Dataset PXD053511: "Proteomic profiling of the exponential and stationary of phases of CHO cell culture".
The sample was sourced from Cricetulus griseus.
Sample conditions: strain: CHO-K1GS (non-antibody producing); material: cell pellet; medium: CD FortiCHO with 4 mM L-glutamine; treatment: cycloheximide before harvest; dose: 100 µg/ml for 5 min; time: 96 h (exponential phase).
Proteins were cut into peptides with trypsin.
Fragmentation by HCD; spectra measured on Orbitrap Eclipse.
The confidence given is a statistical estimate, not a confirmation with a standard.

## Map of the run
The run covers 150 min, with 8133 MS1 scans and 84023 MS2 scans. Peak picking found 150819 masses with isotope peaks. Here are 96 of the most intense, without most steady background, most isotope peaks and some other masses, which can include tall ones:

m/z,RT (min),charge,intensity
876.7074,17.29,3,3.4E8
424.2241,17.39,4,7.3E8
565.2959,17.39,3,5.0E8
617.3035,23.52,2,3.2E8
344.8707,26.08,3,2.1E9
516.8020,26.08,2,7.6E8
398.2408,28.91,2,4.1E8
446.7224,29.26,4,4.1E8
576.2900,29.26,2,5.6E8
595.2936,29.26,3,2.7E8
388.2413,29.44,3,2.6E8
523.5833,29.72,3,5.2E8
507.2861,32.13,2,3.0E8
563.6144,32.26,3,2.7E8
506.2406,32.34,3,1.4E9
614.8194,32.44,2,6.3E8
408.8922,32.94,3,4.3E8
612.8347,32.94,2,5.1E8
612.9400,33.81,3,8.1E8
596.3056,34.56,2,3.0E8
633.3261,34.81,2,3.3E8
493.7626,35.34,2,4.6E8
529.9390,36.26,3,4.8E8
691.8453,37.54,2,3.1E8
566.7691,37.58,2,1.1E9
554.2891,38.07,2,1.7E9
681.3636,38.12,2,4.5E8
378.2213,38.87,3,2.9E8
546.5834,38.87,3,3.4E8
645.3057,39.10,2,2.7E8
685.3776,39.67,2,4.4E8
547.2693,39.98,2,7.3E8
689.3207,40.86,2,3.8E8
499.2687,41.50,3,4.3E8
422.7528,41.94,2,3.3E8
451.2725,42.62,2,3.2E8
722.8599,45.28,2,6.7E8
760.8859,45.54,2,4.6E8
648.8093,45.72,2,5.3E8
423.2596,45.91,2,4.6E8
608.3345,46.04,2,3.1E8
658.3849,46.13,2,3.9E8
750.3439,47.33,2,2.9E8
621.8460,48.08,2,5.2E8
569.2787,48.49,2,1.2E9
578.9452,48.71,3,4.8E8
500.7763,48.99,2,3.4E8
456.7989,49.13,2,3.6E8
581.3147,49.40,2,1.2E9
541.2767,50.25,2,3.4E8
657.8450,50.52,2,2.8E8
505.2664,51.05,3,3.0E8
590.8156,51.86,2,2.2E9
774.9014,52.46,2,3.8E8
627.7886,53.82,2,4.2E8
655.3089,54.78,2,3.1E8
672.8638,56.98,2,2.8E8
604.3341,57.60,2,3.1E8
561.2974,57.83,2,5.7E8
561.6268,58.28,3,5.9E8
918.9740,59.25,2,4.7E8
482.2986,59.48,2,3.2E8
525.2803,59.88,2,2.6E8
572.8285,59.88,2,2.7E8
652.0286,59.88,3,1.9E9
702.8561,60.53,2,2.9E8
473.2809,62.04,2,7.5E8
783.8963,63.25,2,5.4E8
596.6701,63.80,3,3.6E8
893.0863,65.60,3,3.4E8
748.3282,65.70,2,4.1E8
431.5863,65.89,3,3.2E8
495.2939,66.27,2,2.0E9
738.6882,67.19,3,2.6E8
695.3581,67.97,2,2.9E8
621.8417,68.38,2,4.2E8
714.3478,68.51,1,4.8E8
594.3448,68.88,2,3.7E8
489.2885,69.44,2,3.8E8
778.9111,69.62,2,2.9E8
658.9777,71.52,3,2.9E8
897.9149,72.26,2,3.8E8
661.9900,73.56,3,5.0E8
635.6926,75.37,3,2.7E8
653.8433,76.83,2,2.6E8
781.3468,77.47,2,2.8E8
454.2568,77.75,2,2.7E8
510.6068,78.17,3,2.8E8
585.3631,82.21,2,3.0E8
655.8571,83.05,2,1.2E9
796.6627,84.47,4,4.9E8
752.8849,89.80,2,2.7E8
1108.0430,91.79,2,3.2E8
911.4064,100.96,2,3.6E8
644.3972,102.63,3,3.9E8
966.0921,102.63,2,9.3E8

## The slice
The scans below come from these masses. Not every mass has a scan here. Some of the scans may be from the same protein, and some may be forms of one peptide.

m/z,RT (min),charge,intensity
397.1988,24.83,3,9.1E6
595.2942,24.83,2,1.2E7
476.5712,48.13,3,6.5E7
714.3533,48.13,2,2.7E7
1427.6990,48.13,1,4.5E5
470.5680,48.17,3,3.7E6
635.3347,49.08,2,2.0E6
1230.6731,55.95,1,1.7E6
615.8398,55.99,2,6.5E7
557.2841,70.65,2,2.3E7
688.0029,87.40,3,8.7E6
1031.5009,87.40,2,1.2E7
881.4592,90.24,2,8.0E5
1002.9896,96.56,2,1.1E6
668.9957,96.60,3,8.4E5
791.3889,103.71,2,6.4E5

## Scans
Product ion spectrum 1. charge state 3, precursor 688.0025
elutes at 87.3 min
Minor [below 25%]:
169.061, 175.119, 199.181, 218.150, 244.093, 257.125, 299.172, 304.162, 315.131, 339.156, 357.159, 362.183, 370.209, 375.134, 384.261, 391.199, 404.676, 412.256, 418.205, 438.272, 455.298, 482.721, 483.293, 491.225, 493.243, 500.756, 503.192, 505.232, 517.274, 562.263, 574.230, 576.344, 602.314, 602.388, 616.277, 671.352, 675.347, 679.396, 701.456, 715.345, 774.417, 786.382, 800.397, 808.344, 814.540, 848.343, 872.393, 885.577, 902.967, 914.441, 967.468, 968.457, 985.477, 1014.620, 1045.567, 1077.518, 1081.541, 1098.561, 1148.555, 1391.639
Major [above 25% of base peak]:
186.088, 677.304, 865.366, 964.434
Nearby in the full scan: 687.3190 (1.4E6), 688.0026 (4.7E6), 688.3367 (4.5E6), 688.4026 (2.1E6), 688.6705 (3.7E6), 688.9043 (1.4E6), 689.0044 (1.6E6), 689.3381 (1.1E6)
ID: GQLIAGMDQALVGMC(+57.02)VNER
Match probability: 99%
Annotated peaks:
169.061 → b2-NH3
175.119 → y1
186.088 → b2
244.093 → int DQ
299.172 → b3
304.162 → y2
315.131 → int DQA
339.156 → y5++
375.134 → int MDQ
384.261 → a4
404.676 → y6++
412.256 → b4
418.205 → y3
455.298 → a5
482.721 → y8++
483.293 → b5
503.192 → int C(+57.02)VNE
517.274 → y4
671.352 → b7
677.304 → y5
786.382 → b8
808.344 → y6
848.343 → y7-NH3
865.366 → y7
914.441 → b9
964.434 → y8
967.468 → b10-H2O
968.457 → b10-NH3
985.477 → b10
1077.518 → y9
1081.541 → b11-NH3
1098.561 → b11
1148.555 → y10
1391.639 → y12

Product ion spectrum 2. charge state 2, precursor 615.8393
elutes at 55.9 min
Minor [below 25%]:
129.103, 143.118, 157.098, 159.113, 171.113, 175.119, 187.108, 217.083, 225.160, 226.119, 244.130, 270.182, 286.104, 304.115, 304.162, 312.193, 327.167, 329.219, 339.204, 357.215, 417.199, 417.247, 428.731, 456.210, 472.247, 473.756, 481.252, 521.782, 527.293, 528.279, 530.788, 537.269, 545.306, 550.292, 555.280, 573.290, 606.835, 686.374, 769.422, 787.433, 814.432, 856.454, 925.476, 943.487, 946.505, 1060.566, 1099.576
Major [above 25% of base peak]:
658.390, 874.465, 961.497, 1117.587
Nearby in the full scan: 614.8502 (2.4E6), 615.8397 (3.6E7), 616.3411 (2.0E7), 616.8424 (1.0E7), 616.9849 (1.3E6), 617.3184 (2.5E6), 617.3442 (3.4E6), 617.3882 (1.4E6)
ID: LGVSSELQIER
Match probability: 99%
Annotated peaks:
129.103 → int GV-CO
143.118 → a2
157.098 → int GV
159.113 → int VS-CO
171.113 → b2
175.119 → y1
187.108 → int VS
217.083 → int SE
226.119 → int GVS-H2O
244.130 → int GVS
270.182 → b3
286.104 → int SSE-H2O
304.115 → int SSE
304.162 → y2
329.219 → a4
339.204 → b4-H2O
357.215 → b4
417.199 → int SSEL
417.247 → y3
428.731 → y7-H2O++
472.247 → y8-H2O++
481.252 → y8++
521.782 → y9-H2O++
527.293 → y4-H2O
528.279 → y4-NH3
530.788 → y9++
545.306 → y4
550.292 → y10-H2O++
555.280 → b6-H2O
573.290 → b6
606.835 → precursor-H2O++
658.390 → y5
686.374 → b7
769.422 → y6-H2O
787.433 → y6
814.432 → b8
856.454 → y7-H2O
874.465 → y7
943.487 → y8-H2O
961.497 → y8
1060.566 → y9
1099.576 → y10-H2O
1117.587 → y10

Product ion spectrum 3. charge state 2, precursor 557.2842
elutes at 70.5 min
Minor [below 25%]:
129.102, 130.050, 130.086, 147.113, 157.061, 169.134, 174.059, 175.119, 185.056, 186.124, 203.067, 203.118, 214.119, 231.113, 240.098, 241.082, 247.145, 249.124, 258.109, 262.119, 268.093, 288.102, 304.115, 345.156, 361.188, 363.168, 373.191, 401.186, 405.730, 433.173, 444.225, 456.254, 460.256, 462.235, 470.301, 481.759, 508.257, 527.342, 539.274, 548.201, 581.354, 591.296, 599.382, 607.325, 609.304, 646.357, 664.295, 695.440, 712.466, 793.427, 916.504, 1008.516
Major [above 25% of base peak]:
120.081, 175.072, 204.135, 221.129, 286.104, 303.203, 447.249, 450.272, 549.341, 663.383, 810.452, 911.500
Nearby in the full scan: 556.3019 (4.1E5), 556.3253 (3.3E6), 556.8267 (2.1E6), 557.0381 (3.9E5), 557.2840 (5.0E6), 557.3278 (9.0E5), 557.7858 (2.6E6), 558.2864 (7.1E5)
ID: DSTFNVFVGK
Match probability: 99%
Annotated peaks:
120.081 → Imm-F
129.102 → y1-H2O
130.086 → y1-NH3
147.113 → y1
175.072 → a2
185.056 → b2-H2O
186.124 → y2-H2O
203.067 → b2
204.135 → y2
214.119 → int NV
221.129 → int TF-CO
231.113 → int TF-H2O
247.145 → int VF
249.124 → int TF
262.119 → int FN
286.104 → b3-H2O
303.203 → y3
304.115 → b3
345.156 → int TFN-H2O
361.188 → int FNV
363.168 → int TFN
405.730 → y7++
433.173 → b4-H2O
447.249 → y8-H2O++
450.272 → y4
456.254 → y8++
460.256 → int NVFV
462.235 → int TFNV
508.257 → int FNVF
548.201 → b5-NH3
549.341 → y5
646.357 → y6-NH3
663.383 → y6
664.295 → b6
793.427 → y7-NH3
810.452 → y7
911.500 → y8

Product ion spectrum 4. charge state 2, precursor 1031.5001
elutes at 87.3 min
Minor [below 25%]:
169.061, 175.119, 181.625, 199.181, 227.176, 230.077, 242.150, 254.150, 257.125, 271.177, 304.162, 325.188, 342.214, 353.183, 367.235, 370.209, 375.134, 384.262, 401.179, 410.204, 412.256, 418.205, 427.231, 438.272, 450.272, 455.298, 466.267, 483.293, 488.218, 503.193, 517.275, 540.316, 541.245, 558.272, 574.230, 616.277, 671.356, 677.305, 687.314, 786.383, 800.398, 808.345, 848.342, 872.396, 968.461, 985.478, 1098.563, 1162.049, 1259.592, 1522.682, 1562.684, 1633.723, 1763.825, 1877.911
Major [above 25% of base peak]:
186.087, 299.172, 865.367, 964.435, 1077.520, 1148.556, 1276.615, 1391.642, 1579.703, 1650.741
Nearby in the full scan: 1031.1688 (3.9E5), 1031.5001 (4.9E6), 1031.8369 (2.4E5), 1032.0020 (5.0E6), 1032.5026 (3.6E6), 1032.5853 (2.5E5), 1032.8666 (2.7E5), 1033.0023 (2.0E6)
The same neutral mass as scan 1, in a different charge state and at about the same time. The peaks in common include that scan's y4, y5, y6, y7, y8, y9, y10 and y12.
ID: GQLIAGMDQALVGMC(+57.02)VNER
Match probability: 99%
Annotated peaks:
169.061 → b2-NH3
175.119 → y1
186.087 → b2
199.181 → int LI-CO
227.176 → int LI
242.150 → int QL
271.177 → a3
299.172 → b3
304.162 → y2
375.134 → int MDQ
384.262 → a4
401.179 → y3-NH3
412.256 → b4
418.205 → y3
455.298 → a5
466.267 → b5-NH3
483.293 → b5
503.193 → int C(+57.02)VNE
517.275 → y4
540.316 → b6
671.356 → b7
677.305 → y5
687.314 → y12-H2O++
786.383 → b8
808.345 → y6
848.342 → y7-NH3
865.367 → y7
964.435 → y8
968.461 → b10-NH3
985.478 → b10
1077.520 → y9
1098.563 → b11
1148.556 → y10
1259.592 → y11-NH3
1276.615 → y11
1391.642 → y12
1522.682 → y13
1562.684 → y14-NH3
1579.703 → y14
1633.723 → y15-NH3
1650.741 → y15
1763.825 → y16

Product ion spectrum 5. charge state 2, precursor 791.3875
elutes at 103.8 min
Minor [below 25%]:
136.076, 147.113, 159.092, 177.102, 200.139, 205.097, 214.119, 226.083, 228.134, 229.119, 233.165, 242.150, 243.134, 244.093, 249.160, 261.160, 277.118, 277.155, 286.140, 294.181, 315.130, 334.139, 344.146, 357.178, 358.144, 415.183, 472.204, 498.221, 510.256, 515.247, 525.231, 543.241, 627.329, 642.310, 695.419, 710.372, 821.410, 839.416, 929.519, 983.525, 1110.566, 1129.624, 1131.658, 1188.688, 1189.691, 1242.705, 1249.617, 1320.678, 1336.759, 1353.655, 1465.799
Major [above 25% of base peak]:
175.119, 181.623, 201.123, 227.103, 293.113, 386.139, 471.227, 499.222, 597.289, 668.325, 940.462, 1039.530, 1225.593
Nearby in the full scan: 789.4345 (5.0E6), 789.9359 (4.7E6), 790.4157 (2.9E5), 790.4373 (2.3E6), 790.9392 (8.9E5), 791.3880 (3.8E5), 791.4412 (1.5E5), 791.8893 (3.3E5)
ID: DLQDAVTELSSEFK
Match probability: 99%
Annotated peaks:
147.113 → y1
201.123 → a2
229.119 → b2
242.150 → int LQ
243.134 → int EL
244.093 → int QD
277.118 → int EF
277.155 → y2-NH3
286.140 → int DAV
294.181 → y2
315.130 → int QDA
357.178 → b3
472.204 → b4
510.256 → y4
515.247 → a5
525.231 → b5-H2O
543.241 → b5
597.289 → y5
642.310 → b6
668.325 → y12-H2O++
710.372 → y6
821.410 → y7-H2O
839.416 → y7
940.462 → y8
1039.530 → y9
1110.566 → y10
1225.593 → y11
1353.655 → y12

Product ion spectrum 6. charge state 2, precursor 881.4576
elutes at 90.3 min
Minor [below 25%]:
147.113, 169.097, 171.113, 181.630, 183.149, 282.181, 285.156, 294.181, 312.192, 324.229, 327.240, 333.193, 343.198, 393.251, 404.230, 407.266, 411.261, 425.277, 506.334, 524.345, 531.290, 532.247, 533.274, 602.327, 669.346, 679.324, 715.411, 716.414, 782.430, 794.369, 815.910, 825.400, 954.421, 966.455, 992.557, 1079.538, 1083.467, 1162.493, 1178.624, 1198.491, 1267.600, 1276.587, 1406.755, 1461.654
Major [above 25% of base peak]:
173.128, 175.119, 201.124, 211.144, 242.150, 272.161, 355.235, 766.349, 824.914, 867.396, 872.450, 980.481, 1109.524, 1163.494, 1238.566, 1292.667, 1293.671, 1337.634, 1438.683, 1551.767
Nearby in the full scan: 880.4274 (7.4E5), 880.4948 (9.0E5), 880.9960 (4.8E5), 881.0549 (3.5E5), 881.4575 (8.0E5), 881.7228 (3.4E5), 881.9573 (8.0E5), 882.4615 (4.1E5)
ID: LPLTVEEITSFGEGNR
Match probability: 99%
Annotated peaks:
173.128 → int TV-CO
175.119 → y1
183.149 → a2
201.124 → int TV
211.144 → b2
294.181 → int PLT-H2O
312.192 → int PLT
324.229 → b3
407.266 → b4-H2O
411.261 → int PLTV
425.277 → b4
506.334 → b5-H2O
524.345 → b5
532.247 → y5
669.346 → int PLTVEE
766.349 → y7
782.430 → b7
815.910 → y15-H2O++
824.914 → y15++
867.396 → y8
872.450 → precursor-H2O++
980.481 → y9
1109.524 → y10
1238.566 → y11
1337.634 → y12
1438.683 → y13
1551.767 → y14
Another precursor seems to contribute: GLALLNGEYLLAAQQGK (2+), giving y1 147.113, b2 171.113, b3 242.150, b4 355.235, y5 531.290, y6 602.327, y7 715.411

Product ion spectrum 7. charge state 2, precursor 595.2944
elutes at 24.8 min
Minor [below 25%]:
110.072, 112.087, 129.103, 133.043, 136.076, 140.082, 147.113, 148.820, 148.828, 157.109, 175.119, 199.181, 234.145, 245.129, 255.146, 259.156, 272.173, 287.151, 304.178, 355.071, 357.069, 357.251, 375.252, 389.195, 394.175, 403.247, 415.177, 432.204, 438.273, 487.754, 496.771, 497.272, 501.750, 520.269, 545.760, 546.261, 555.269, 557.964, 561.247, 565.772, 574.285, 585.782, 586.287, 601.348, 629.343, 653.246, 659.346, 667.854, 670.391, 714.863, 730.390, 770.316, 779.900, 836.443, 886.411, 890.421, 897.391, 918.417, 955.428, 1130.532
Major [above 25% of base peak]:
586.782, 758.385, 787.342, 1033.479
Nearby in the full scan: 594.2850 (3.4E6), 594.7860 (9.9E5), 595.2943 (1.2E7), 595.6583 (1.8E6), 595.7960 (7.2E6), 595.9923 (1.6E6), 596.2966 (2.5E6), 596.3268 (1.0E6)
ID: RFVPEEC(+57.02)PR
Match probability: 99%
Annotated peaks:
112.087 → Imm-R-NH3
133.043 → Imm-C(cam)
157.109 → y1-H2O
175.119 → y1
255.146 → y2-NH3
272.173 → y2
287.151 → b2-NH3
304.178 → b2
375.252 → a3
394.175 → y6++
403.247 → b3
415.177 → y3-NH3
432.204 → y3
561.247 → y4
586.287 → precursor-H2O++
586.782 → precursor-NH3++
601.348 → a5
629.343 → b5
730.390 → a6
758.385 → b6
770.316 → y6-NH3
787.342 → y6
886.411 → y7
890.421 → a7
918.417 → b7
1033.479 → y8

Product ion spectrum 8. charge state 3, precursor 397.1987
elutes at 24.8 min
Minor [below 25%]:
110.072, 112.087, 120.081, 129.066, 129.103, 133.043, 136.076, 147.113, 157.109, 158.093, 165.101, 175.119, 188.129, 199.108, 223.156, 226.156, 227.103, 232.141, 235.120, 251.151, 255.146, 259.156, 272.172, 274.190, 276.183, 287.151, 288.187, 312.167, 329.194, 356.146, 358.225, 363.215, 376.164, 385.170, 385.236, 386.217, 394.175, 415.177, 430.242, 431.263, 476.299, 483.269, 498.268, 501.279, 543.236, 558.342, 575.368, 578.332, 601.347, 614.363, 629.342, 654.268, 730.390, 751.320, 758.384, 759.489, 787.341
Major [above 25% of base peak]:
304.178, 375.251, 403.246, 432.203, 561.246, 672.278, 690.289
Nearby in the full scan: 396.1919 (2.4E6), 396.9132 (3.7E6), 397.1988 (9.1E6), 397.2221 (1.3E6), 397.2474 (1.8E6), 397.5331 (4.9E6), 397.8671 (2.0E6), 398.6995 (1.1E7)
The same neutral mass as scan 7, in a different charge state and at about the same time. The peaks in common include that scan's b5, b6, y1, y2, y3, y4, y6 and y6++.
ID: RFVPEEC(+57.02)PR
Match probability: 99%
Annotated peaks:
112.087 → Imm-R-NH3
120.081 → Imm-F
133.043 → Imm-C(cam)
157.109 → y1-H2O
158.093 → y1-NH3
175.119 → y1
199.108 → int PE-CO
227.103 → int PE
255.146 → y2-NH3
272.172 → y2
276.183 → a2
287.151 → b2-NH3
304.178 → b2
356.146 → int PEE
375.251 → a3
385.170 → y6-H2O++
385.236 → b3-H2O
386.217 → b3-NH3
394.175 → y6++
403.246 → b3
415.177 → y3-NH3
432.203 → y3
483.269 → b4-NH3
543.236 → y4-H2O
561.246 → y4
601.347 → a5
629.342 → b5
672.278 → y5-H2O
690.289 → y5
730.390 → a6
758.384 → b6
787.341 → y6
Another precursor seems to contribute: KPHIVIATPGR (3+), giving b2 226.156, y2 232.141, y3 329.194, b3 363.215, y4 430.242, b4 476.299, y5 501.279, b5 575.368, y6 614.363, b7 759.489

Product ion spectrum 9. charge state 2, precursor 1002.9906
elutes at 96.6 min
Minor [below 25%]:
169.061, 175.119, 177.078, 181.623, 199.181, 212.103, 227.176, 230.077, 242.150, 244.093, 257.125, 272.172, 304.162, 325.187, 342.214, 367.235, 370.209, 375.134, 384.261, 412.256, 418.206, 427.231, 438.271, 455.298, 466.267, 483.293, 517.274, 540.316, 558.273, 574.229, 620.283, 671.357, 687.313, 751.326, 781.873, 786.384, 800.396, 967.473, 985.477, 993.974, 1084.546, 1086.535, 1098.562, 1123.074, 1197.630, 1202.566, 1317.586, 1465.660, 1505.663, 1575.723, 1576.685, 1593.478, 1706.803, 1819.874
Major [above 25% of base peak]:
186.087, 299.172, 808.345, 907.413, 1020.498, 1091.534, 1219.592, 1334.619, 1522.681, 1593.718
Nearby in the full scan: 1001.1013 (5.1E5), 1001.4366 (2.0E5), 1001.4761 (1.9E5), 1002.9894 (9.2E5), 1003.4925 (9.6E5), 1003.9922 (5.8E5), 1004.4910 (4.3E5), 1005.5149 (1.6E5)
Relative to scan 4, the neutral mass is about 57.02 Da lighter. Recurring here: that scan's b7, b8, b10, b11, y1, y2, y3 and y4. Moved by the same mass: scan 4's y5 to 620.283, y6 to 751.326, y7 to 808.345, y8 to 907.413, y9 to 1020.498.
ID: GQLIAGMDQALVGMCVNER
Match probability: 99%
Annotated peaks:
169.061 → b2-NH3
175.119 → y1
186.087 → b2
199.181 → int LI-CO
227.176 → int LI
242.150 → int QL
244.093 → int DQ
299.172 → b3
304.162 → y2
375.134 → int MDQ
384.261 → a4
412.256 → b4
418.206 → y3
455.298 → a5
466.267 → b5-NH3
483.293 → b5
517.274 → y4
540.316 → b6
620.283 → y5
671.357 → b7
751.326 → y6
786.384 → b8
808.345 → y7
907.413 → y8
967.473 → b10-H2O
985.477 → b10
993.974 → precursor-H2O++
1020.498 → y9
1091.534 → y10
1098.562 → b11
1197.630 → b12
1202.566 → y11-NH3
1219.592 → y11
1317.586 → y12-NH3
1334.619 → y12
1465.660 → y13
1505.663 → y14-NH3
1522.681 → y14
1575.723 → y15-H2O
1576.685 → y15-NH3
1593.718 → y15
1706.803 → y16
1819.874 → y17

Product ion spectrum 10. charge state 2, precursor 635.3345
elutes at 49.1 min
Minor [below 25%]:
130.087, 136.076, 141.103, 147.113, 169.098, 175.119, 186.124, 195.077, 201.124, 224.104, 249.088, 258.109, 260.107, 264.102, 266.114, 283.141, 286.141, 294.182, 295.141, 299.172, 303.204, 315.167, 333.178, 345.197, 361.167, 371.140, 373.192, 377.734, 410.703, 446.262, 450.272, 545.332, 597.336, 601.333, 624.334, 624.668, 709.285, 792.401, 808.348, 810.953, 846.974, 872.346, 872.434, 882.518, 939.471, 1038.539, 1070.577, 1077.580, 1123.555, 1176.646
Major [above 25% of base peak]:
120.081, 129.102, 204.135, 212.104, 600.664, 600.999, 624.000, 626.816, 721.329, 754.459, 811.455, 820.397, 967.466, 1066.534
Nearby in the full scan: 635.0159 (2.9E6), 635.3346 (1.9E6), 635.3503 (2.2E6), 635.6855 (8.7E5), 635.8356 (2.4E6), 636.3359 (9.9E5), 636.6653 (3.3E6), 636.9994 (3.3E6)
Compared with scan 3, the neutral mass is about 156.10 Da heavier. Recurring here: that scan's y1, y2, y3 and y4. Moved by the same mass: scan 3's b6 to 820.397 (b7 here).
ID: RDSTFNVFVGK
Match probability: 99%
Annotated peaks:
120.081 → Imm-F
129.102 → y1-H2O
130.087 → y1-NH3
147.113 → y1
186.124 → y2-H2O
204.135 → y2
295.141 → b5-H2O++
303.204 → y3
361.167 → b6++
410.703 → b7++
450.272 → y4
626.816 → precursor-NH3++
721.329 → b6
792.401 → a7
820.397 → b7
939.471 → a8
967.466 → b8
1038.539 → a9
1066.534 → b9
1123.555 → b10

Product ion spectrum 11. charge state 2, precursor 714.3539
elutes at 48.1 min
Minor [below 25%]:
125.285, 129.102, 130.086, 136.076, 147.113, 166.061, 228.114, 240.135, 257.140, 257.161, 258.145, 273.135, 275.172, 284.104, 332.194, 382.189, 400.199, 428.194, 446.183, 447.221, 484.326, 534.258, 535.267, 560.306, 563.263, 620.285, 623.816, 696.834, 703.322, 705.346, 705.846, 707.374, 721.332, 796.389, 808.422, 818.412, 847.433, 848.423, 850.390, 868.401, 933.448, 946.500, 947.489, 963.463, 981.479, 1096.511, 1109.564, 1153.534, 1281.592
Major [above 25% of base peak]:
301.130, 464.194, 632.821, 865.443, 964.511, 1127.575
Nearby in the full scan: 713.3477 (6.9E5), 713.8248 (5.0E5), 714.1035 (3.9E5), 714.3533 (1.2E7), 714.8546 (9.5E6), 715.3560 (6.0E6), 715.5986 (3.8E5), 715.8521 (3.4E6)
ID: YHYVGTFLDGQK
Match probability: 99%
Annotated peaks:
129.102 → y1-H2O
130.086 → y1-NH3
136.076 → Imm-Y
147.113 → y1
257.161 → y2-H2O
258.145 → y2-NH3
273.135 → a2
275.172 → y2
301.130 → b2
332.194 → y3
400.199 → int HYV
446.183 → b3-H2O
447.221 → y4
464.194 → b3
535.267 → a4
560.306 → y5
563.263 → b4
620.285 → b5
623.816 → y11-H2O++
632.821 → y11++
703.322 → b6-H2O
705.346 → precursor-H2O++
705.846 → precursor-NH3++
707.374 → y6
721.332 → b6
808.422 → y7
847.433 → y8-H2O
848.423 → y8-NH3
850.390 → b7-H2O
865.443 → y8
868.401 → b7
946.500 → y9-H2O
947.489 → y9-NH3
964.511 → y9
981.479 → b8
1096.511 → b9
1109.564 → y10-H2O
1127.575 → y10
1153.534 → b10
1281.592 → b11

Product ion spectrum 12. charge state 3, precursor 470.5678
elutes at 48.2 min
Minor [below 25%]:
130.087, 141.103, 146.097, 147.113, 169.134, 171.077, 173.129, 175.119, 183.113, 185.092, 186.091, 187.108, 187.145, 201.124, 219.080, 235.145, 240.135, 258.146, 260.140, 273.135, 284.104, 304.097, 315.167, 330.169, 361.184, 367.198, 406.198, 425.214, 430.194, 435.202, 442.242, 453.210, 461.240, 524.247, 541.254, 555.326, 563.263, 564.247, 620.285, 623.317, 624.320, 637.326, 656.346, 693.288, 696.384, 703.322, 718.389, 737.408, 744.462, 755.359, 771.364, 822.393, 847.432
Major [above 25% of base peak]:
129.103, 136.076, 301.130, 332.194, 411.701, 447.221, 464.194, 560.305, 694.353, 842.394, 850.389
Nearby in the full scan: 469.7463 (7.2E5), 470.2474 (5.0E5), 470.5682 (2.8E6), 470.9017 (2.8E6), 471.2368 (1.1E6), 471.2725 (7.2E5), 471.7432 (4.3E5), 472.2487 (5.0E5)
Relative to scan 11, the neutral mass is about 18.01 Da lighter. Recurring here: scan 11's b2, b3, b4, b5, y1, y3, y4 and y5. Moved by the same mass: scan 11's b6 to 703.322, b7 to 850.389, y8 to 847.432.
ID: YHYVGT(-18.01)FLDGQK
Match probability: 85%
Annotated peaks:
129.103 → y1-H2O
130.087 → y1-NH3
136.076 → Imm-Y
147.113 → y1
240.135 → int VGT(-18.01)
258.146 → y2-NH3
273.135 → a2
301.130 → b2
315.167 → y3-NH3
332.194 → y3
430.194 → y4-NH3
447.221 → y4
464.194 → b3
560.305 → y5
563.263 → b4
620.285 → b5
703.322 → b6
822.393 → a7
847.432 → y8
850.389 → b7

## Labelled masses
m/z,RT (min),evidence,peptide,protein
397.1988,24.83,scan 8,RFVPEEC(+57.02)PR,Fkbp9
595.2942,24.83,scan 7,RFVPEEC(+57.02)PR,Fkbp9
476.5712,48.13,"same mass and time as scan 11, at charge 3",YHYVGTFLDGQK,Fkbp9
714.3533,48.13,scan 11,YHYVGTFLDGQK,Fkbp9
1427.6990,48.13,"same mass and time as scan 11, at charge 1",YHYVGTFLDGQK,Fkbp9
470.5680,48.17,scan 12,YHYVGT(-18.01)FLDGQK,Fkbp9
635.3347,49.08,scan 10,RDSTFNVFVGK,Fkbp9
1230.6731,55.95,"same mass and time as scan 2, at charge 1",LGVSSELQIER,Fkbp9
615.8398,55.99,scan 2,LGVSSELQIER,Fkbp9
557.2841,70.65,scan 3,DSTFNVFVGK,Fkbp9
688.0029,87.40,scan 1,GQLIAGMDQALVGMC(+57.02)VNER,Fkbp9
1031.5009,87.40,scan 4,GQLIAGMDQALVGMC(+57.02)VNER,Fkbp9
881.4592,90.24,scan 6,LPLTVEEITSFGEGNR,FYVE and coiled-coil domain-containing protein 1 (G3HWT7)
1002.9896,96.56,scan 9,GQLIAGMDQALVGMCVNER,Fkbp9
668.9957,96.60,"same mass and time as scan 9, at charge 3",GQLIAGMDQALVGMCVNER,Fkbp9
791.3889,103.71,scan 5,DLQDAVTELSSEFK,FYVE and coiled-coil domain-containing protein 1 (G3HWT7)

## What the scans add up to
- Scans 1, 2, 3, 4, 7, 8, 9, 10, 11 and 12: 6 peptides of peptidylprolyl isomerase (Fkbp9, G3HMQ0). These scans cover residues 30-49, 59-70 and 77-106 of its 570 residues.
- Scans 5 and 6: 2 peptides of FYVE and coiled-coil domain-containing protein 1 (I79_015451, G3HWT7). These scans cover residues 54-67 and 1360-1375 of its 1488 residues.